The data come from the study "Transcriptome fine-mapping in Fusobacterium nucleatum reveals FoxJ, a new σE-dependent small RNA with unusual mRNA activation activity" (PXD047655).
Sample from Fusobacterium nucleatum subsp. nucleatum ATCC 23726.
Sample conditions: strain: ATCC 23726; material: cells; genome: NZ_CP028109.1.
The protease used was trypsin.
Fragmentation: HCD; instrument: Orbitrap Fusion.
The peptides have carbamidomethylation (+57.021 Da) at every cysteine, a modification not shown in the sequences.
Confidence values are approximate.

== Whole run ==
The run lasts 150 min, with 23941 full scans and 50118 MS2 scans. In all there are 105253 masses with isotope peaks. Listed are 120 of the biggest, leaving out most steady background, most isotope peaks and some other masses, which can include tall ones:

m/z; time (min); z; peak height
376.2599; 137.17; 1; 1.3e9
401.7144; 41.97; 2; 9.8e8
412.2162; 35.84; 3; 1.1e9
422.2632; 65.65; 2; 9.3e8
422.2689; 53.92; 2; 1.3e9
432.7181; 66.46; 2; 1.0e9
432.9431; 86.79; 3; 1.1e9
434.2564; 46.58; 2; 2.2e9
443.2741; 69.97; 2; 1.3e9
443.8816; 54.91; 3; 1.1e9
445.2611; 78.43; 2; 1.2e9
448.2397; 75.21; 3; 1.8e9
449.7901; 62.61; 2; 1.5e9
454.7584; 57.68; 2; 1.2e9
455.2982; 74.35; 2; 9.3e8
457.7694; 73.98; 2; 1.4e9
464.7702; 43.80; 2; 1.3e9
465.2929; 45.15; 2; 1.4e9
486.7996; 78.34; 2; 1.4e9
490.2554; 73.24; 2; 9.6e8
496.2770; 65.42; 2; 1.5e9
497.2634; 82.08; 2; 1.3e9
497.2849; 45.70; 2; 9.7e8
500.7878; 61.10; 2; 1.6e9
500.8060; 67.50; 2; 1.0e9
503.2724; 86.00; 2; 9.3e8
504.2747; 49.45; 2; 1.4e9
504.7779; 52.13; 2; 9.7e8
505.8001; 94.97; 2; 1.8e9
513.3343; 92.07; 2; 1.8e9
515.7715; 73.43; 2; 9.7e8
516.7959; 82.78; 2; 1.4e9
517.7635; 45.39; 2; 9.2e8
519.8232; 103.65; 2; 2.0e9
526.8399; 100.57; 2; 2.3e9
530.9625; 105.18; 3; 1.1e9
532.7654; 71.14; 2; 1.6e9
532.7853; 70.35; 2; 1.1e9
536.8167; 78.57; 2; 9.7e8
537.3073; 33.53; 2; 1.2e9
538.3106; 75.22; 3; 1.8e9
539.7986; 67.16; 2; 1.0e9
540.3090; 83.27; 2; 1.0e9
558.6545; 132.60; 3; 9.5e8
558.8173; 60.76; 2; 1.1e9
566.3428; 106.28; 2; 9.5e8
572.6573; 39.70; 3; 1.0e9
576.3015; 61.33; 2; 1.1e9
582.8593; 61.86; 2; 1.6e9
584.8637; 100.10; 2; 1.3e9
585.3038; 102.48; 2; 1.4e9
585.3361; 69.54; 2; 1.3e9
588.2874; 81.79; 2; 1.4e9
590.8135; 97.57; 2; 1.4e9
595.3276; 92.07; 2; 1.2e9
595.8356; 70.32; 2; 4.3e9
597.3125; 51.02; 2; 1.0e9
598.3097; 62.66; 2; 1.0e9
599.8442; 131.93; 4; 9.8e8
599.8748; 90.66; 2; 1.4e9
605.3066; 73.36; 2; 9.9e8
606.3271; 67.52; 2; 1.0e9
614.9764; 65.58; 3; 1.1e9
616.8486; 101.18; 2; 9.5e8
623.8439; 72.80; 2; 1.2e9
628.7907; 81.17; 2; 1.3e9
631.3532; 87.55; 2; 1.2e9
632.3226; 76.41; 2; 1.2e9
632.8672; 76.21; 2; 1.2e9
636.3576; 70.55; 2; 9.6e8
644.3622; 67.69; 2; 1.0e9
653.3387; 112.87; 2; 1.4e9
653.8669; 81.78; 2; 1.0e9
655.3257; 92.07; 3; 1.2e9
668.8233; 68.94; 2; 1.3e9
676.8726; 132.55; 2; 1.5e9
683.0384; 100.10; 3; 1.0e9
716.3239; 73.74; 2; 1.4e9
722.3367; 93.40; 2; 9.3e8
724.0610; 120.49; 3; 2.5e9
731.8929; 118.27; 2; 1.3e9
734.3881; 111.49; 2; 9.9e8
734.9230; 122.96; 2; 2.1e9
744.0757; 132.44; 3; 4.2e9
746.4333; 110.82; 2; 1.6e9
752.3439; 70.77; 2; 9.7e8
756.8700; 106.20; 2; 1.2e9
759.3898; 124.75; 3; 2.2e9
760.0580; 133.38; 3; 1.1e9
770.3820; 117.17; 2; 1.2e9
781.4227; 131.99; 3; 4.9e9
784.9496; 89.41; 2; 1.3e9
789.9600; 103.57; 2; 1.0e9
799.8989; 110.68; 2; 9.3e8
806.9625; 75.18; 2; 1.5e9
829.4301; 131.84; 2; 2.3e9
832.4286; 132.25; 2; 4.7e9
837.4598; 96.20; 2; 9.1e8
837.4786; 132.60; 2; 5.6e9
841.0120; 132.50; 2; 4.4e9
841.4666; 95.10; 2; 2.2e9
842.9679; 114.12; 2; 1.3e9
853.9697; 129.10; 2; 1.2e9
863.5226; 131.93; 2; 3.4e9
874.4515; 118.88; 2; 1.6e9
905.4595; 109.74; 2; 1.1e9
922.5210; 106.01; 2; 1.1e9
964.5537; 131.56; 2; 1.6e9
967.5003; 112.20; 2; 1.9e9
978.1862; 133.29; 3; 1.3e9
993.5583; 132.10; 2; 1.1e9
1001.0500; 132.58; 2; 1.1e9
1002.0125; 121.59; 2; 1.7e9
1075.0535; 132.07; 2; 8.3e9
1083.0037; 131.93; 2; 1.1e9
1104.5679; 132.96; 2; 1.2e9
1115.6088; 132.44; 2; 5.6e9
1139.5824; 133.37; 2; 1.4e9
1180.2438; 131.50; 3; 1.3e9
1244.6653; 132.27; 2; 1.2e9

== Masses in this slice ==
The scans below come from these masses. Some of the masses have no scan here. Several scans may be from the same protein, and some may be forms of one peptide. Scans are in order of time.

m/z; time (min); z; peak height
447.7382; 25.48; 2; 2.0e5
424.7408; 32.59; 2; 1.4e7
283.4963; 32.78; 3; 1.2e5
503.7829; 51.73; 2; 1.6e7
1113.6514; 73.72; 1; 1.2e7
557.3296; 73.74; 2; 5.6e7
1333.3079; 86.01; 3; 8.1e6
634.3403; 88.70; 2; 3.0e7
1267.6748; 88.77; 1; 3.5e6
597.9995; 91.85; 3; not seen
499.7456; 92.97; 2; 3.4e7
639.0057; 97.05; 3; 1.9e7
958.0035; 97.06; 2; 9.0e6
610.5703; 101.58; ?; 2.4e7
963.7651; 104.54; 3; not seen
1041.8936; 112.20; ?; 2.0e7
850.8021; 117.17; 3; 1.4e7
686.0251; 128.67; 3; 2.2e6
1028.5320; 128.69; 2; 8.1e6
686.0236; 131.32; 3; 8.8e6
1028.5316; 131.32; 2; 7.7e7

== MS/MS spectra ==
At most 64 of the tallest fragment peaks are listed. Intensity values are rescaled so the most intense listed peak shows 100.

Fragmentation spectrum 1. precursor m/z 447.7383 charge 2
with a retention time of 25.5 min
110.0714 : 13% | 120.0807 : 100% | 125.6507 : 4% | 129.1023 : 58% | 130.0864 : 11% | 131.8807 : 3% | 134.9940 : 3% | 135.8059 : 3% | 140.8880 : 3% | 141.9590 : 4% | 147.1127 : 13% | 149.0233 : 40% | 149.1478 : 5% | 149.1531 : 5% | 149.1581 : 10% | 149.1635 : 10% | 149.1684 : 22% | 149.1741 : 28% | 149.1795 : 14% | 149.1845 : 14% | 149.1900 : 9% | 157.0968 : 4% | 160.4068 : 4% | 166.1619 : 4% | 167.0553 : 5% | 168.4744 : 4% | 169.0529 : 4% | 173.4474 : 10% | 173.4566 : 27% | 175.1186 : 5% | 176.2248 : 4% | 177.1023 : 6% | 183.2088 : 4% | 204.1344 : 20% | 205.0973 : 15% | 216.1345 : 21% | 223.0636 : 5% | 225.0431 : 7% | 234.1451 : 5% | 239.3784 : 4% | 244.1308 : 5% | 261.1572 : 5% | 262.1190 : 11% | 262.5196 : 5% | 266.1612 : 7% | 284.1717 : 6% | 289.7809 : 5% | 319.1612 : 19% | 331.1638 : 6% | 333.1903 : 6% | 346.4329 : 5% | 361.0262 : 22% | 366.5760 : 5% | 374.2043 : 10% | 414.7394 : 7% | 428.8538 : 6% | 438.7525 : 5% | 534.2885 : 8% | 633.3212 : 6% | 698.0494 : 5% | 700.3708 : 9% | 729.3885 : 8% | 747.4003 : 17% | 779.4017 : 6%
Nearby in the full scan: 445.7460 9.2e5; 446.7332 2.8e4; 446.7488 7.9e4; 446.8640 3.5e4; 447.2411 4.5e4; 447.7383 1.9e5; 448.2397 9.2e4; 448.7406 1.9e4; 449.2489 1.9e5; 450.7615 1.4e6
Marked peaks: {"y1 +K": 147.1127, "y2 +G": 204.1344, "y3 +N(+0.98)": 319.1612, "y5 +SK": 534.2885, "y8 +GGV": 747.4003, "y8++": 374.2043, "b2 +FG": 205.0973, "b3 +G": 262.1190, "y1-H2O": 129.1023, "y1-NH3": 130.0864, "y8-H2O": 729.3885, "a2": 177.1023, "internal-GVS": 244.1308, "internal-SKN(+0.98)": 331.1638, "imm. F": 120.0807}
Leading candidate: FGGVSKN(+0.98)GK, 99%

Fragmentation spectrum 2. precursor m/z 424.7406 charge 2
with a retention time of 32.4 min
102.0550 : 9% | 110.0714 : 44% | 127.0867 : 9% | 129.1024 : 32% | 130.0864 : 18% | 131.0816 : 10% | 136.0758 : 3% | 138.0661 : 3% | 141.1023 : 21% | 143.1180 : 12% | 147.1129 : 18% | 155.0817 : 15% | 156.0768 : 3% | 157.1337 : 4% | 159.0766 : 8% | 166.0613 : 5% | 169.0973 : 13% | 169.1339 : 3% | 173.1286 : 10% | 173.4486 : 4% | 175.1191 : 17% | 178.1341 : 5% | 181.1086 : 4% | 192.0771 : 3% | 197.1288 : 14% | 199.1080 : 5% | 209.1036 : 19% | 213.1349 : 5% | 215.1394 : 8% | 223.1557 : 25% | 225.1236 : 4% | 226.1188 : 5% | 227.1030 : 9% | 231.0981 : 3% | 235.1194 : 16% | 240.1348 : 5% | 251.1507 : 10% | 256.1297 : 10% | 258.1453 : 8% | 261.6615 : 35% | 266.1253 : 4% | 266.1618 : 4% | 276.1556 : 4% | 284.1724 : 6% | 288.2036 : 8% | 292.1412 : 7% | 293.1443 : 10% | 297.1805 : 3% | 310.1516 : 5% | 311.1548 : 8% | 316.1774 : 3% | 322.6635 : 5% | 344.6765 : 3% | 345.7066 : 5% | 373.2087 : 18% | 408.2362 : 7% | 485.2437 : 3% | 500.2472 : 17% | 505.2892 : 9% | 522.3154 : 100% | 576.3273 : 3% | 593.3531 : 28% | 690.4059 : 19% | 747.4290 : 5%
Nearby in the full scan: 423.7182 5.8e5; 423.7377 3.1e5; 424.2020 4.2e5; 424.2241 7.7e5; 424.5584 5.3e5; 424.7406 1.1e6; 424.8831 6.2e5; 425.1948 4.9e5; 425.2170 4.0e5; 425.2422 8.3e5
Marked peaks: {"y1 +R": 175.1191, "y2 +I": 288.2036, "y4 +PH": 522.3154, "y4++": 261.6615, "y5 +A": 593.3531, "y5++": 297.1805, "y6 +P": 690.4059, "y6++": 345.7066, "y7 +G": 747.4290, "b2 +TG": 159.0766, "b3 +P": 256.1297, "y3-NH3": 408.2362, "y4-NH3": 505.2892, "y5-NH3": 576.3273, "a2": 131.0816, "internal-GP-CO": 127.0867, "internal-PA-CO": 141.1023, "internal-GP": 155.0817, "internal-PA": 169.0973, "internal-HI-CO": 223.1557, "internal-GPA": 226.1188, "internal-PH": 235.1194, "internal-HI": 251.1507, "imm. H": 110.0714}
Leading candidate: TGPAPHIR, 99%

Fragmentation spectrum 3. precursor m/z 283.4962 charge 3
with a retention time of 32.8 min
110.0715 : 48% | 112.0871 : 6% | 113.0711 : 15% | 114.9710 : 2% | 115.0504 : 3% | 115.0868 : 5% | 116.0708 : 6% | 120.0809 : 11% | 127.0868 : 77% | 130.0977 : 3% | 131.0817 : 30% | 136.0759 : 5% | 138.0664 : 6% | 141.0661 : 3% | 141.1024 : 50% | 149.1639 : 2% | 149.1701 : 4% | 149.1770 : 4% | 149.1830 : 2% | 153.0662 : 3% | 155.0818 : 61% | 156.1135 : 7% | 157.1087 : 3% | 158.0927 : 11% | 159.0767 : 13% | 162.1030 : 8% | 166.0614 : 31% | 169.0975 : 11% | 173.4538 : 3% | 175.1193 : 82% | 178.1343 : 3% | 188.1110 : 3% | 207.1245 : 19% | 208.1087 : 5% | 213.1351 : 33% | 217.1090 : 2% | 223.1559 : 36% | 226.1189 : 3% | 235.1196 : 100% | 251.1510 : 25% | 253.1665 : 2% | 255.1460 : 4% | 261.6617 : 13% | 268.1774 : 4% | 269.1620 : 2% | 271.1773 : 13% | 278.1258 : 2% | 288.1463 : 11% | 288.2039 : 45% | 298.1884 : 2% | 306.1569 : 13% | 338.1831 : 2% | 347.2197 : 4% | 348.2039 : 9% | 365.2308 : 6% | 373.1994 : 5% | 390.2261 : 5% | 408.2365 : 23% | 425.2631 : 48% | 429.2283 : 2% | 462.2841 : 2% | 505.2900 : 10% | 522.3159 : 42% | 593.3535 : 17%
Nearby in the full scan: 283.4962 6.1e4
The same neutral mass as scan 2, at another charge and at about the same time. The peaks in common include scan 2's b2, y1, y2, y4, y4++ and y5.
Marked peaks: {"y1 +R": 175.1193, "y2 +I": 288.2039, "y3 +H": 425.2631, "y3++": 213.1351, "y4 +P": 522.3159, "y4++": 261.6617, "y5 +A": 593.3535, "b2 +TG": 159.0767, "y1-H2O": 157.1087, "y1-NH3": 158.0927, "y2-NH3": 271.1773, "y3-NH3": 408.2365, "y4-NH3": 505.2900, "b2-H2O": 141.0661, "a2": 131.0817, "internal-GP-CO": 127.0868, "internal-PA-CO": 141.1024, "internal-GP": 155.0818, "internal-PA": 169.0975, "internal-PH-CO": 207.1245, "internal-HI-CO": 223.1559, "internal-GPA": 226.1189, "internal-PH": 235.1196, "internal-HI": 251.1510, "internal-APH": 306.1569, "internal-PHI": 348.2039, "imm. H": 110.0715, "imm. R-NH3": 112.0871}
Leading candidate: TGPAPHIR, 99%

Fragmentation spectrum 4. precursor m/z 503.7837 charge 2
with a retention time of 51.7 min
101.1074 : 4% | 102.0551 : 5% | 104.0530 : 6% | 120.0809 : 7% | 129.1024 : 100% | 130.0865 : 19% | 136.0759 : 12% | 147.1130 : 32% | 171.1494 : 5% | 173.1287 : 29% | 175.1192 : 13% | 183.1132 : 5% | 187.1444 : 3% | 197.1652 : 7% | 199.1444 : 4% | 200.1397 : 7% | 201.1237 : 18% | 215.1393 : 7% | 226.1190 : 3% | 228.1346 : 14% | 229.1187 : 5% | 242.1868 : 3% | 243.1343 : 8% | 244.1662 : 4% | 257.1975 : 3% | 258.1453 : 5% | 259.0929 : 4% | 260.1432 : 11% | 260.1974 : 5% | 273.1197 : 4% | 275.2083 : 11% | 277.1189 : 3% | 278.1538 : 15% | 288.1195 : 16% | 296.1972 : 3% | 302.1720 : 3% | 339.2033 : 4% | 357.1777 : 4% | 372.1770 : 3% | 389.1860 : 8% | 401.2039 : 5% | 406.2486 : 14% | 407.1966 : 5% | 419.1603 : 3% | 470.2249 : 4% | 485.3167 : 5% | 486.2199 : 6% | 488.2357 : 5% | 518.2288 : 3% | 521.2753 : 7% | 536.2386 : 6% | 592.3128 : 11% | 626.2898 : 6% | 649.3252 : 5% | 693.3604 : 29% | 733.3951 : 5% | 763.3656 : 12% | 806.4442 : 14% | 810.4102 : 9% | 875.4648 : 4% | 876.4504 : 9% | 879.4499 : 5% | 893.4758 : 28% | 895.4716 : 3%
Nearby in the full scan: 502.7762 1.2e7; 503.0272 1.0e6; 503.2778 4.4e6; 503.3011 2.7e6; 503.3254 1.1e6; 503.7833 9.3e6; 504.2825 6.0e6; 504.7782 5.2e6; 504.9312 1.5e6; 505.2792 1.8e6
Marked peaks: {"y1 +K": 147.1130, "y2 +K": 275.2083, "y3 +M": 406.2486, "y4 +D": 521.2753, "y5 +A": 592.3128, "y6 +T": 693.3604, "y7 +L": 806.4442, "y8 +S": 893.4758, "b2 +IS": 201.1237, "y1-H2O": 129.1024, "y1-NH3": 130.0865, "y2-H2O": 257.1975, "y8-H2O": 875.4648, "y8-NH3": 876.4504, "b2-H2O": 183.1132, "b3-H2O": 296.1972, "a2": 173.1287, "internal-TAD": 288.1195, "internal-SLT": 302.1720, "internal-LTAD": 401.2039, "internal-TADM": 419.1603, "imm. K": 101.1074, "imm. M": 104.0530}
Leading candidate: ISLTADMKK, 99%
Another precursor seems to contribute: KLNIEEMK (2+), giving b2 242.1868, y2 278.1538, y3 407.1966, y4 536.2386, y5 649.3252, y6 763.3656

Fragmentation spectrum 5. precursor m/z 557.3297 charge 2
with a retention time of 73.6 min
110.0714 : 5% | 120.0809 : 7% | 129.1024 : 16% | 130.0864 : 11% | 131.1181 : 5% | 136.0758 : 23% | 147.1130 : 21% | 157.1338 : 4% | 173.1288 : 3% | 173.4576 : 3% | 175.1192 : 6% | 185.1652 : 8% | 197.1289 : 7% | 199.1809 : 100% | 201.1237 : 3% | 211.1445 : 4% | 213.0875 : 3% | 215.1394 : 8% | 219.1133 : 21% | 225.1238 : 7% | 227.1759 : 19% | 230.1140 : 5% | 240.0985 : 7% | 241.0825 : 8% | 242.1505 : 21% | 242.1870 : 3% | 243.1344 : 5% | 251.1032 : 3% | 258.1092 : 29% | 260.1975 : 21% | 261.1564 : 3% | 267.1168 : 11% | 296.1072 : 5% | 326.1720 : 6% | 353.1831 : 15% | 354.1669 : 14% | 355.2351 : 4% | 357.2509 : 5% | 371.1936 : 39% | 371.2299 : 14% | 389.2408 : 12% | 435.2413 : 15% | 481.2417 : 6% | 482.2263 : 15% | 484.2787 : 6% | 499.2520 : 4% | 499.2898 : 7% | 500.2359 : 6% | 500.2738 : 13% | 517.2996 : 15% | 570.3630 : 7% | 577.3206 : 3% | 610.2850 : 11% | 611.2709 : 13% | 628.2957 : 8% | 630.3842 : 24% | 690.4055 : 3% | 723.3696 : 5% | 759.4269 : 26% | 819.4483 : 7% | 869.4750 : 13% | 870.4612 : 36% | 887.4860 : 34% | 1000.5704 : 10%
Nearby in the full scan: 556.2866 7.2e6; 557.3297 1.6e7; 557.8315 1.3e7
Marked peaks: {"y1 +K": 147.1130, "y2 +L": 260.1975, "y3 +E": 389.2408, "y4 +Q": 517.2996, "y5 +L": 630.3842, "y6 +E": 759.4269, "y7 +Q": 887.4860, "y8 +I": 1000.5704, "b2 +II": 227.1759, "b3 +Q": 355.2351, "b4 +E": 484.2787, "y1-H2O": 129.1024, "y1-NH3": 130.0864, "y2-H2O": 242.1870, "y3-H2O": 371.2299, "y4-H2O": 499.2898, "y4-NH3": 500.2738, "y7-H2O": 869.4750, "y7-NH3": 870.4612, "y7-H2O++": 435.2413, "a2": 199.1809, "internal-EL-CO": 215.1394, "internal-EL-H2O": 225.1238, "internal-QE-CO": 230.1140, "internal-QE-H2O": 240.0985, "internal-IQ": 242.1505, "internal-EL": 243.1344, "internal-QE": 258.1092, "internal-IQE-H2O": 353.1831, "internal-IQE": 371.1936, "internal-QELQ": 499.2520, "internal-ELQE": 500.2359}
Leading candidate: IIQELQELK, 99%

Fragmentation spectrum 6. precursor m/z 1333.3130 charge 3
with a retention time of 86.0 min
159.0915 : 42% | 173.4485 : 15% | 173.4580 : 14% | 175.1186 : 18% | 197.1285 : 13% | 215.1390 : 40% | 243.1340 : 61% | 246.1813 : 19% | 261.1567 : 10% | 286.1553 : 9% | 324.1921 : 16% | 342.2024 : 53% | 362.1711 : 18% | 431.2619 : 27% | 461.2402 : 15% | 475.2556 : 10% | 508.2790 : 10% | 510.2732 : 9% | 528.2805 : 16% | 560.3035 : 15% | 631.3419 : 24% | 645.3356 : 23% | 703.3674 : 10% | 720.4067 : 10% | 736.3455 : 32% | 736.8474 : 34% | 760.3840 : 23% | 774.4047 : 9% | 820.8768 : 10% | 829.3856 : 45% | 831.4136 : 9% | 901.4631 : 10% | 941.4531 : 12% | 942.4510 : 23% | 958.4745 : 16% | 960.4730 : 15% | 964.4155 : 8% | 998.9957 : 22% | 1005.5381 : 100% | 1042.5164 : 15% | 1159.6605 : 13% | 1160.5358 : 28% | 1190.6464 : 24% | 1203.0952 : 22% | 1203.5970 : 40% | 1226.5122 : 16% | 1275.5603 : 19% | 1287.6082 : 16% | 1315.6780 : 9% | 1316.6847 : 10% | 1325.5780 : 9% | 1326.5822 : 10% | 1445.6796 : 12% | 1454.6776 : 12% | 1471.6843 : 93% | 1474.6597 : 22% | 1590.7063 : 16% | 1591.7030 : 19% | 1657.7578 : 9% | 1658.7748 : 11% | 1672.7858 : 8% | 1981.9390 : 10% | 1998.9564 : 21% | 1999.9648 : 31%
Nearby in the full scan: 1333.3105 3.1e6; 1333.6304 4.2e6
Marked peaks: none made
Leading candidate: unidentified

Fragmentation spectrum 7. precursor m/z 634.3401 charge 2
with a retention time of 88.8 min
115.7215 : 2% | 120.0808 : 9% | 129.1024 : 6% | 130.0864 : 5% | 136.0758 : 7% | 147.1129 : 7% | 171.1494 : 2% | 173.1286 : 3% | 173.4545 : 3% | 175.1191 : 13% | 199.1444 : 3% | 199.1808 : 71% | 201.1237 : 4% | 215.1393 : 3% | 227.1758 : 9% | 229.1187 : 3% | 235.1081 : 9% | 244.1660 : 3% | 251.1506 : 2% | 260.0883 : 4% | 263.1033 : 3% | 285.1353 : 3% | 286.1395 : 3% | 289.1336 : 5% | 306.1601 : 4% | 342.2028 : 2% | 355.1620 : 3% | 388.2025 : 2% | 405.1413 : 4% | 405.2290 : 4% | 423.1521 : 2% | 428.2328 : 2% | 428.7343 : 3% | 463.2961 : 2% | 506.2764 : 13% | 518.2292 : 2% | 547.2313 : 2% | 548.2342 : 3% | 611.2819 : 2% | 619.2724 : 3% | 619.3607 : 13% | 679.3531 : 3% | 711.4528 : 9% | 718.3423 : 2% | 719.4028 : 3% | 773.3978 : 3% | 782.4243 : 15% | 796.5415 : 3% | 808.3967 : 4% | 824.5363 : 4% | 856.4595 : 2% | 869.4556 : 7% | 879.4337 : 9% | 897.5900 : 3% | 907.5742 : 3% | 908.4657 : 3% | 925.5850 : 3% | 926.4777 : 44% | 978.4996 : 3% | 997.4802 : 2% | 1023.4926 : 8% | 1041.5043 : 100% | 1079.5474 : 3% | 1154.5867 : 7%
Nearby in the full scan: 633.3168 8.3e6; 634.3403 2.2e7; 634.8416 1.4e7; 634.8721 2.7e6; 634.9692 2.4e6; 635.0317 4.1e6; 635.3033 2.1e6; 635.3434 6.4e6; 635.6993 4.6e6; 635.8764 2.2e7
Marked peaks: {"y1 +R": 175.1191, "y2 +M": 306.1601, "y3 +V": 405.2290, "y4 +T": 506.2764, "y5 +L": 619.3607, "y6 +Y": 782.4243, "y7 +S": 869.4556, "y8 +G": 926.4777, "y9 +D": 1041.5043, "y10 +I": 1154.5867, "b2 +LI": 227.1758, "b3 +D": 342.2028, "y2-NH3": 289.1336, "y3-NH3": 388.2025, "y8-H2O": 908.4657, "y9-H2O": 1023.4926, "a2": 199.1808, "internal-TV-CO": 173.1286, "internal-TV": 201.1237, "internal-LT": 215.1393, "internal-ID": 229.1187, "internal-DGS": 260.0883, "internal-IDG": 286.1395, "internal-DGSY": 423.1521, "imm. Y": 136.0758}
Leading candidate: LIDGSYLTVMR, 99%

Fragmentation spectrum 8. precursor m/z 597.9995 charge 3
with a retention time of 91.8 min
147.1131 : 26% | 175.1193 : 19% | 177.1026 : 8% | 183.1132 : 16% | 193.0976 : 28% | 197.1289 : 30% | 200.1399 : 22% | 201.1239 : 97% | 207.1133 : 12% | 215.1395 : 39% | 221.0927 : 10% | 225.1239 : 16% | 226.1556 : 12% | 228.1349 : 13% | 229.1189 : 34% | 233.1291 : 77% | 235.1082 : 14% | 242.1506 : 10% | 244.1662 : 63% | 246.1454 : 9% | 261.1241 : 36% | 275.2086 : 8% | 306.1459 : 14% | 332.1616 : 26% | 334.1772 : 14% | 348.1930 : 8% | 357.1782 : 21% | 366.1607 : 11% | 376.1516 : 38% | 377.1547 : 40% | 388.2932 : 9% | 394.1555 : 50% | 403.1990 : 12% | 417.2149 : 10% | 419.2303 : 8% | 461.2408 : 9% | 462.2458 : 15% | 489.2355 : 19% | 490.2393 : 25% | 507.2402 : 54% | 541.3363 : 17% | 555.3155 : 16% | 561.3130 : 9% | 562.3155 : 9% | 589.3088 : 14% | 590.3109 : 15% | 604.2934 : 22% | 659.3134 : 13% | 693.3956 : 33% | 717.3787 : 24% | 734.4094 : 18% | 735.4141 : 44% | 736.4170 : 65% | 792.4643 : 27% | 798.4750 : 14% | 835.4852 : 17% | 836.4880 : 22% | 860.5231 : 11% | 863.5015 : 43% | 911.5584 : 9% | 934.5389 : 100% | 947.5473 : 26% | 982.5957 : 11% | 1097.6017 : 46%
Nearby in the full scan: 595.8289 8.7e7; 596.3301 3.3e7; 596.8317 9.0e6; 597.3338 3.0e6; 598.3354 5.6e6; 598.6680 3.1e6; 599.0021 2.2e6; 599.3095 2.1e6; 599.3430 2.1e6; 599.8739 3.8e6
Marked peaks: {"y1 +K": 147.1131, "y2 +P": 244.1662, "y5 +PTV": 541.3363, "y7 +KE": 798.4750, "y8 +I": 911.5584, "y9 +A": 982.5957, "y2-H2O": 226.1556, "b2-H2O": 225.1239, "a2": 215.1395}
Leading candidate: ELGYLAYAIKEPTVPK, 90%

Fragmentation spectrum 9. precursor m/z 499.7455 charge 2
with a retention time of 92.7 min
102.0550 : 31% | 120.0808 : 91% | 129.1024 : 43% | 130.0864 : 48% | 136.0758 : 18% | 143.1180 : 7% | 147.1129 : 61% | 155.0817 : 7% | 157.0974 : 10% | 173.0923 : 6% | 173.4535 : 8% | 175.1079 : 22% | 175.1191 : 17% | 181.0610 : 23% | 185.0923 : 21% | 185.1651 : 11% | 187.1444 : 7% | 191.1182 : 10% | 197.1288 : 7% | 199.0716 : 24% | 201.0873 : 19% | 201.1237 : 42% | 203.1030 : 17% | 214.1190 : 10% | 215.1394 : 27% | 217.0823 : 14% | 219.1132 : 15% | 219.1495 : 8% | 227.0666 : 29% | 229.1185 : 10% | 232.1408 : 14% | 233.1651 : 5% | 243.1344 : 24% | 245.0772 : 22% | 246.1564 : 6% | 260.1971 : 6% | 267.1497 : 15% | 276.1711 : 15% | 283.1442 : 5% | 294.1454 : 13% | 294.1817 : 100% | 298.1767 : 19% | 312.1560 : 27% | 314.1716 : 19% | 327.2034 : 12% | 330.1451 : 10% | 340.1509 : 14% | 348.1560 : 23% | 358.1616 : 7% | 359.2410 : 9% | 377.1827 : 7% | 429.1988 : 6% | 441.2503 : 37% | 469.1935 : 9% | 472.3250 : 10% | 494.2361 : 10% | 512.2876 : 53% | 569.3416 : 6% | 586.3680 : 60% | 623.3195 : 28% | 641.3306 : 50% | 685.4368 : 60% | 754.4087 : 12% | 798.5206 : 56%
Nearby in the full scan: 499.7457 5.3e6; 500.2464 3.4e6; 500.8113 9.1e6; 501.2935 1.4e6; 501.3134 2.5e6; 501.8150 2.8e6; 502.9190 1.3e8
Marked peaks: {"y1 +K": 147.1129, "y2 +F": 294.1817, "y3 +F": 441.2503, "y4 +A": 512.2876, "y5 +E": 641.3306, "y6 +I": 754.4087, "b2 +ED": 245.0772, "b3 +I": 358.1616, "y1-H2O": 129.1024, "y1-NH3": 130.0864, "y2-H2O": 276.1711, "y5-H2O": 623.3195, "b2-H2O": 227.0666, "b3-H2O": 340.1509, "b4-H2O": 469.1935, "a1": 102.0550, "a2": 217.0823, "internal-EA-CO": 173.0923, "internal-AF-CO": 191.1182, "internal-EA": 201.0873, "internal-DI-CO": 201.1237, "internal-IE-CO": 215.1394, "internal-AF": 219.1132, "internal-DI": 229.1185, "internal-IE": 243.1344, "internal-IEA": 314.1716, "internal-EAF-H2O": 330.1451, "internal-EAF": 348.1560, "internal-DIEA": 429.1988, "imm. F": 120.0808}
Leading candidate: EDIEAFFK, 99%

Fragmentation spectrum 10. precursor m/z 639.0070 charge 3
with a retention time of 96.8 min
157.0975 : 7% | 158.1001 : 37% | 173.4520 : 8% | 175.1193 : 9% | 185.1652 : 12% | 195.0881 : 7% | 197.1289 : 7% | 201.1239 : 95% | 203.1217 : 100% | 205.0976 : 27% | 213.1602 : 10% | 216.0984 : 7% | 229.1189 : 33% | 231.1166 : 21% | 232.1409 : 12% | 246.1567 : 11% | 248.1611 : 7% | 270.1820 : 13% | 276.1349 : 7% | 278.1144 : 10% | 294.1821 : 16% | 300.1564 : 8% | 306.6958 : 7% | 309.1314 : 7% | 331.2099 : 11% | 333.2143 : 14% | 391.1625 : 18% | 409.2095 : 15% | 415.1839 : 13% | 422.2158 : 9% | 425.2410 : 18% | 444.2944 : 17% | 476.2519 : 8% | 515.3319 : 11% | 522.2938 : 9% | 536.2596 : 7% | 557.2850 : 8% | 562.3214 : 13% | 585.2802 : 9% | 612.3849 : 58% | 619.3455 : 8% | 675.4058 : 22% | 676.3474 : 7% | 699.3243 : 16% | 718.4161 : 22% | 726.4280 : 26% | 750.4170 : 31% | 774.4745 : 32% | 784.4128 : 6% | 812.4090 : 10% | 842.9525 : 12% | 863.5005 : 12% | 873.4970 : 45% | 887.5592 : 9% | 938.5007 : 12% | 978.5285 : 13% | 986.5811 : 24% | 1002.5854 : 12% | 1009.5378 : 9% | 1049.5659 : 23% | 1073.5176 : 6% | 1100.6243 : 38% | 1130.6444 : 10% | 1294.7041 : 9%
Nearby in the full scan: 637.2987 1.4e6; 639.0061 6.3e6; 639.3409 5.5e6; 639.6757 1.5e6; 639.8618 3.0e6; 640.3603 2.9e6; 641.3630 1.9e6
Marked peaks: {"y1 +R": 175.1193, "y2 +G": 232.1409, "y3 +V": 331.2099, "y4 +L": 444.2944, "y5 +A": 515.3319, "y6 +P": 612.3849, "y6++": 306.6958, "y7 +N": 726.4280, "y8 +F": 873.4970, "y9 +I": 986.5811, "y10 +N": 1100.6243, "y11++ +H": 619.3455, "y12 +G": 1294.7041, "y16++": 842.9525, "b2 +MV": 231.1166, "a2": 203.1217, "internal-LVG": 270.1820, "internal-YGG": 278.1144, "internal-GHN": 309.1314, "internal-LGHN": 422.2158}
Leading candidate: MVYGGLGHNIFNPALVGR, 99%

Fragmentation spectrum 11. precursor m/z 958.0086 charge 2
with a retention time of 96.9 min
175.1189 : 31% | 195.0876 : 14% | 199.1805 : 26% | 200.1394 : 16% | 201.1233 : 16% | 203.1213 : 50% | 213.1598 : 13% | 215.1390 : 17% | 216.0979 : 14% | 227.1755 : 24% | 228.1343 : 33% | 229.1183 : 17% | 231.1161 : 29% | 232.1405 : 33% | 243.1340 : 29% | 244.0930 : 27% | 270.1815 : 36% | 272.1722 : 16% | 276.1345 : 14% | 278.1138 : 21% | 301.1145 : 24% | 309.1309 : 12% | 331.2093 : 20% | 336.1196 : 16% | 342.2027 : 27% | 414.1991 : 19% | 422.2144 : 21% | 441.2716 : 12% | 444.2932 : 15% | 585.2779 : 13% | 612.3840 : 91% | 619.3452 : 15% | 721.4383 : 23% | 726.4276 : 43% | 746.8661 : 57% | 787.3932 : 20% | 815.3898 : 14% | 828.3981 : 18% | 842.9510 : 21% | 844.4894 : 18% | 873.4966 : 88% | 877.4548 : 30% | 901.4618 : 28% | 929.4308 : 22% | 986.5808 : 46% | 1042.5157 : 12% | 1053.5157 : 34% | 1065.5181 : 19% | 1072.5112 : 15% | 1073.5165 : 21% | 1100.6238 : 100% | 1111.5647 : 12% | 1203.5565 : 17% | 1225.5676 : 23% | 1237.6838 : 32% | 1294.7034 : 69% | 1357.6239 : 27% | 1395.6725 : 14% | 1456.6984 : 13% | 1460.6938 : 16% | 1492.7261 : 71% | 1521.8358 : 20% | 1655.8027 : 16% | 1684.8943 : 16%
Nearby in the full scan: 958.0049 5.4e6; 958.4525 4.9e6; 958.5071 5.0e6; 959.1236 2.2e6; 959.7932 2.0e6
Same neutral mass as scan 10, at another charge and at about the same time. Recurring here: that scan's y6, y7, y8, y9, y10, y11++, y12 and y16++.
Marked peaks: {"y1 +R": 175.1189, "y2 +G": 232.1405, "y3 +V": 331.2093, "y4 +L": 444.2932, "y6 +PA": 612.3840, "y7 +N": 726.4276, "y8 +F": 873.4966, "y9 +I": 986.5808, "y10 +N": 1100.6238, "y11 +H": 1237.6838, "y11++": 619.3452, "y12 +G": 1294.7034, "y15 +GGL": 1521.8358, "y16 +Y": 1684.8943, "y16++": 842.9510, "b2 +MV": 231.1161, "b8": 815.3898, "b9 +N": 929.4308, "b10 +I": 1042.5157, "a2": 203.1213, "a8": 787.3932, "internal-GH": 195.0876, "internal-NI-CO": 200.1394, "internal-LV": 213.1598, "internal-NI": 228.1343, "internal-LVG": 270.1815, "internal-YGG": 278.1138, "internal-GHN": 309.1309, "internal-LGHN": 422.2144}
Leading candidate: MVYGGLGHNIFNPALVGR, 99%

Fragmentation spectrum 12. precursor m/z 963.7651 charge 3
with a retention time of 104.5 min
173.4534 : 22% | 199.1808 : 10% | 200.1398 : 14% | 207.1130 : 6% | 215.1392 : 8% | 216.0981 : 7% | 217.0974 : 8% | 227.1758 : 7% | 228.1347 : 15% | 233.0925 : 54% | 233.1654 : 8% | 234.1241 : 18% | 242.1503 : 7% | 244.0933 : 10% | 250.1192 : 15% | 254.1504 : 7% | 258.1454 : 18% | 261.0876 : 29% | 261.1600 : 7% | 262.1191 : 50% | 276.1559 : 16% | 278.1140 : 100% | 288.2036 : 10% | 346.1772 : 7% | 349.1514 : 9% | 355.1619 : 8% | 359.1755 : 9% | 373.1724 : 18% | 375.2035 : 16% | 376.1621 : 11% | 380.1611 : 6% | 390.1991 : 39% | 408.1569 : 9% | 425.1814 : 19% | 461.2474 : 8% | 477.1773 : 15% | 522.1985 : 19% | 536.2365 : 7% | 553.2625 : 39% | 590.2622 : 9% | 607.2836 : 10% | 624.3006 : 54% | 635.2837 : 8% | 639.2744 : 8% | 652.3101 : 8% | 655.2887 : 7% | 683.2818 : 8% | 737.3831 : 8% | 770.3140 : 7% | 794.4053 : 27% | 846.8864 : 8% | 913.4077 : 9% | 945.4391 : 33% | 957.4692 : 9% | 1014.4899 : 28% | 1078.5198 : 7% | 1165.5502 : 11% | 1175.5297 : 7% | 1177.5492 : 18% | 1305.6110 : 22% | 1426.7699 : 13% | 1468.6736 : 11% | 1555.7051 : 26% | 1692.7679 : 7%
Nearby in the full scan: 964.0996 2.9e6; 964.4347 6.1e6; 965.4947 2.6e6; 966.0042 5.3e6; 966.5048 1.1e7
Marked peaks: {"y2 +EK": 276.1559, "y3 +N": 390.1991, "y4 +Y": 553.2625, "y5 +A": 624.3006, "y6 +I": 737.3831, "y7 +G": 794.4053, "y8 +Y": 957.4692, "y9 +G": 1014.4899, "y10 +Y": 1177.5492, "y12 +GA": 1305.6110, "y13 +Y": 1468.6736, "y14 +S": 1555.7051, "y15 +H": 1692.7679, "y15++": 846.8864, "b2 +YN": 278.1140, "b3 +F": 425.1814, "b5 +NL": 652.3101, "y2-H2O": 258.1454, "y3-NH3": 373.1724, "y4-NH3": 536.2365, "b2-NH3": 261.0876, "b3-NH3": 408.1569, "b4-NH3": 522.1985, "b5-NH3": 635.2837, "a2": 250.1192, "internal-NL-CO": 200.1398, "internal-NE-CO": 216.0981, "internal-NL": 228.1347, "internal-NF-CO": 234.1241, "internal-GIA": 242.1503, "internal-NE": 244.0933, "internal-NF": 262.1191, "internal-AYN": 349.1514, "internal-NLM": 359.1755, "internal-FNL": 375.2035, "internal-NFN": 376.1621}
Leading candidate: YNFNLMVDEAHSYGAYGYGIAYNEK, 99%

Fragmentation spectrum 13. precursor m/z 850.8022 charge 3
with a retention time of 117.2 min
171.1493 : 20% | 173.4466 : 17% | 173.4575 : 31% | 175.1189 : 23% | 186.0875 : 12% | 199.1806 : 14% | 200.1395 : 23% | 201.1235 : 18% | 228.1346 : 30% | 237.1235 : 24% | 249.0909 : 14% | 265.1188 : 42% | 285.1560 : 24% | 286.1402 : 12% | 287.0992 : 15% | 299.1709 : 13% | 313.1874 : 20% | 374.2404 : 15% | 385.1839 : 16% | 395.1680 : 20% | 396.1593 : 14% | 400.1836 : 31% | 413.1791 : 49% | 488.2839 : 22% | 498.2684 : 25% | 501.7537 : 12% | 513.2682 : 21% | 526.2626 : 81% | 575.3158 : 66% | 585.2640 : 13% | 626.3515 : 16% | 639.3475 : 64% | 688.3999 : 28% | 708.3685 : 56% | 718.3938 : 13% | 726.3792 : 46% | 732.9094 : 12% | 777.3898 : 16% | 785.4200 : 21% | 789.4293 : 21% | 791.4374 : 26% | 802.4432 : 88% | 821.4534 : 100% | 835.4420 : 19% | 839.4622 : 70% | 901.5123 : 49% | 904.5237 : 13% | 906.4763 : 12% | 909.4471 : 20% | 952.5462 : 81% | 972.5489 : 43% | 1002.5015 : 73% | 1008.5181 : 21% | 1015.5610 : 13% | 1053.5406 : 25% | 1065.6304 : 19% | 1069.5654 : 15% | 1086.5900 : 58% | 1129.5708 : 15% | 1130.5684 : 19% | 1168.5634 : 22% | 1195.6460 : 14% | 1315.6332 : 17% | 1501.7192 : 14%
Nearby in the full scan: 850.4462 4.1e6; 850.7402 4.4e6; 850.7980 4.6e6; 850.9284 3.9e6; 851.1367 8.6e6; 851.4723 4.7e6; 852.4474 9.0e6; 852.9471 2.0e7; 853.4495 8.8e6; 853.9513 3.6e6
Marked peaks: {"y3 +NLK": 374.2404, "y4 +N": 488.2839, "y5 +S": 575.3158, "y6 +L": 688.3999, "y7 +N": 802.4432, "y8 +V": 901.5123, "y9 +A": 972.5489, "y10 +N": 1086.5900, "b4": 413.1791, "b5 +I": 526.2626, "b6 +I": 639.3475, "b7 +S": 726.3792, "b8 +I": 839.4622, "b9 +I": 952.5462, "b10 +I": 1065.6304, "b14++": 732.9094, "y7-NH3": 785.4200, "y10-NH3": 1069.5654, "b4-H2O": 395.1680, "b7-H2O": 708.3685, "b8-H2O": 821.4534, "a4": 385.1839, "a5": 498.2684, "internal-NA": 186.0875, "internal-NL-CO": 200.1395, "internal-IS": 201.1235, "internal-NL": 228.1346, "internal-NAV": 285.1560, "internal-IGD": 286.1402, "internal-GDN": 287.0992, "internal-LNA": 299.1709, "internal-IGDN": 400.1836}
Leading candidate: STSHIISIIIGDNLNAVNLSNNLK, 99%
Another precursor seems to contribute: GIHPEFDLVVFEDM(+15.99)AGNQFLTR (3+), giving y1 175.1189, y7 835.4420, y8 906.4763, b8 909.4471, b9 1008.5181

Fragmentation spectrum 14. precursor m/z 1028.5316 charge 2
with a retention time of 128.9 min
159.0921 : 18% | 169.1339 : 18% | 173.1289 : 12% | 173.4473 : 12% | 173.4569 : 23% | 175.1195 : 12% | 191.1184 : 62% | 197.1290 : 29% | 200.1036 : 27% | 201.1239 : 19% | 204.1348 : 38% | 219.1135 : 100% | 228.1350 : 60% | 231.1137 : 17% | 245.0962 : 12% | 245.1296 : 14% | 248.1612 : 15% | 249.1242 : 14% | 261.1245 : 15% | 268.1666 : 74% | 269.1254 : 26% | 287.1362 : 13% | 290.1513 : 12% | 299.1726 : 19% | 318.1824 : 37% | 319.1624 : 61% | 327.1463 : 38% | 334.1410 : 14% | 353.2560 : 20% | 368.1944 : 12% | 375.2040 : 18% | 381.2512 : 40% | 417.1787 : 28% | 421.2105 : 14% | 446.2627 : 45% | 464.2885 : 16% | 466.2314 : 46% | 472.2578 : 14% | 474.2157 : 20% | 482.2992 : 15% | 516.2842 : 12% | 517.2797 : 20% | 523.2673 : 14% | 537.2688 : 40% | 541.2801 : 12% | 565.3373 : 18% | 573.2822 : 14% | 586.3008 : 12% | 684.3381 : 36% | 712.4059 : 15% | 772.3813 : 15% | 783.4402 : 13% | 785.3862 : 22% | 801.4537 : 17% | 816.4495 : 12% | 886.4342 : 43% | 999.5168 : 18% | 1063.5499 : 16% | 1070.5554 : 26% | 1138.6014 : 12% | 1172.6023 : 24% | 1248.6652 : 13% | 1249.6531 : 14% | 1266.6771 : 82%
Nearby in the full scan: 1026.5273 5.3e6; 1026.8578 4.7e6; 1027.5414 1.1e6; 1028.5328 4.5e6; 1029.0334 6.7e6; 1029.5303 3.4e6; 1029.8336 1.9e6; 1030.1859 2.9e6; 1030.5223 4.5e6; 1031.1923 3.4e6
Marked peaks: {"y2 +GK": 204.1348, "y3 +D": 319.1624, "y4 +F": 466.2314, "y5 +A": 537.2688, "y6 +F": 684.3381, "y7 +T": 785.3862, "y8 +T": 886.4342, "y9 +I": 999.5168, "y10 +A": 1070.5554, "y12 +PV": 1266.6771, "b2 +AF": 219.1135, "b3 +V": 318.1824, "b5 +QA": 517.2797, "y12-H2O": 1248.6652, "y12-NH3": 1249.6531, "b6-H2O": 586.3008, "b7-H2O": 772.3813, "a2": 191.1184, "internal-PV-CO": 169.1339, "internal-PV": 197.1290, "internal-QA": 200.1036, "internal-VQ": 228.1350, "internal-TF-H2O": 231.1137, "internal-TF": 249.1242, "internal-PVA": 268.1666, "internal-QAS-H2O": 269.1254, "internal-QAS": 287.1362, "internal-VQA": 299.1726, "internal-AFD": 334.1410, "internal-FVQ": 375.2040, "internal-PVAI": 381.2512, "internal-TTFA": 421.2105, "internal-PVAIT": 482.2992, "imm. W": 159.0921}
Leading candidate: AFVQASWPVAITTFAFDGK, 99%

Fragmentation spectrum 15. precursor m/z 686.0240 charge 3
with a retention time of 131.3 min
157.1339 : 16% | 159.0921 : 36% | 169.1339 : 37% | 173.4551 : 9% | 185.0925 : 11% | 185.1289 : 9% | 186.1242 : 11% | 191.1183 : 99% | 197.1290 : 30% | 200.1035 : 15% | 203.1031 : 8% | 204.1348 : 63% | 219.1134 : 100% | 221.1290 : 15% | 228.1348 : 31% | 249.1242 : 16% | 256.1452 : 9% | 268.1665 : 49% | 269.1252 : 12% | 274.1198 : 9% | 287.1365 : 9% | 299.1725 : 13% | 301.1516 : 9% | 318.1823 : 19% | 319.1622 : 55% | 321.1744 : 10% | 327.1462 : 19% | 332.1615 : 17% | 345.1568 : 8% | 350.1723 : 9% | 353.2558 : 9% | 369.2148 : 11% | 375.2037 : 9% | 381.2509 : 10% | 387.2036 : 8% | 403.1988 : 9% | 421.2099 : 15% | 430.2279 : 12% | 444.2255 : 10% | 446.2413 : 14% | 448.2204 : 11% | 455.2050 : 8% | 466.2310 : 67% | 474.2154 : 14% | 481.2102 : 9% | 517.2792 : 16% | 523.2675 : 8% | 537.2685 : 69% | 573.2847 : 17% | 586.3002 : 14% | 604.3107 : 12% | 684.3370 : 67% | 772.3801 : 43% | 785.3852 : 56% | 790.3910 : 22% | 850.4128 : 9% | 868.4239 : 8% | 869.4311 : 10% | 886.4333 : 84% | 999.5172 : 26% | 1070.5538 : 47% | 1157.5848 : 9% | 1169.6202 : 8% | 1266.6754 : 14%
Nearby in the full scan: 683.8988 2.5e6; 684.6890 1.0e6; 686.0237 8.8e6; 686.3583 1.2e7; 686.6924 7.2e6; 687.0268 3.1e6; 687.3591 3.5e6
Same neutral mass as scan 14, at another charge, but 2 min later. Shared peaks include scan 14's y4, y5, y6, y7, y8, y9, y10 and y12.
Marked peaks: {"y2 +GK": 204.1348, "y3 +D": 319.1622, "y4 +F": 466.2310, "y5 +A": 537.2685, "y6 +F": 684.3370, "y7 +T": 785.3852, "y8 +T": 886.4333, "y9 +I": 999.5172, "y10 +A": 1070.5538, "y11 +V": 1169.6202, "y12 +P": 1266.6754, "b2 +AF": 219.1134, "b3 +V": 318.1823, "b4 +Q": 446.2413, "b5 +A": 517.2792, "b6 +S": 604.3107, "b7 +W": 790.3910, "y2-H2O": 186.1242, "y3-H2O": 301.1516, "y4-H2O": 448.2204, "y8-H2O": 868.4239, "b6-H2O": 586.3002, "b7-H2O": 772.3801, "b8-H2O": 869.4311, "a2": 191.1183, "internal-AI-CO": 157.1339, "internal-PV-CO": 169.1339, "internal-TT-H2O": 185.0925, "internal-AI": 185.1289, "internal-PV": 197.1290, "internal-QA": 200.1035, "internal-TT": 203.1031, "internal-TF-CO": 221.1290, "internal-VQ": 228.1348, "internal-TF": 249.1242, "internal-PVA": 268.1665, "internal-QAS-H2O": 269.1252, "internal-SW": 274.1198, "internal-QAS": 287.1365, "internal-VQA": 299.1725, "internal-ASW-H2O": 327.1462, "internal-TTF-H2O": 332.1615, "internal-ASW": 345.1568, "internal-TTF": 350.1723, "internal-FVQ": 375.2037, "internal-PVAI": 381.2509, "internal-TTFA": 421.2099, "internal-FAFD": 481.2102, "imm. W": 159.0921}
Leading candidate: AFVQASWPVAITTFAFDGK, 99%

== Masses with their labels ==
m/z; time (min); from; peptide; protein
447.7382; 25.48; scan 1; FGGVSKN(+0.98)GK; rnfD
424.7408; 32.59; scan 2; TGPAPHIR; rnfD
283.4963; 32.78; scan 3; TGPAPHIR; rnfD
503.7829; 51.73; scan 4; ISLTADMKK; bioF
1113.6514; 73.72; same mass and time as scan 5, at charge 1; IIQELQELK; bioF
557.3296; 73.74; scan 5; IIQELQELK; bioF
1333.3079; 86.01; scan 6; unlabelled; -
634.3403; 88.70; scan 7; LIDGSYLTVMR; bioF
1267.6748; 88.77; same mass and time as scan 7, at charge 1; LIDGSYLTVMR; bioF
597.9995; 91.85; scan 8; ELGYLAYAIKEPTVPK; bioF
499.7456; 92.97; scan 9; EDIEAFFK; bioF
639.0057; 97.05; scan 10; MVYGGLGHNIFNPALVGR; rnfD
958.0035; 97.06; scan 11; MVYGGLGHNIFNPALVGR; rnfD
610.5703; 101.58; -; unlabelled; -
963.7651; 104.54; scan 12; YNFNLMVDEAHSYGAYGYGIAYNEK; bioF
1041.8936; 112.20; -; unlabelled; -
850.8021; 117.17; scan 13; STSHIISIIIGDNLNAVNLSNNLK; bioF
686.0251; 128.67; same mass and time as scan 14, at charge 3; AFVQASWPVAITTFAFDGK; rnfD
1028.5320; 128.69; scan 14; AFVQASWPVAITTFAFDGK; rnfD
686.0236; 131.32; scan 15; AFVQASWPVAITTFAFDGK; rnfD
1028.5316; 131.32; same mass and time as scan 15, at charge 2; AFVQASWPVAITTFAFDGK; rnfD

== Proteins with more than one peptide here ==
- Scans 1, 2, 3, 10, 11, 14 and 15: 4 peptides of Ion-translocating oxidoreductase complex subunit D (rnfD, D5RF79). These scans cover residues 7-14, 111-147 and 306-314 of its 314 residues.
- Scans 4, 5, 7, 8, 9, 12 and 13: 7 peptides of 8-amino-7-oxononanoate synthase (bioF, D5RDM5). These scans cover residues 6-14, 68-78, 188-212, 303-342 and 349-365 of its 377 residues.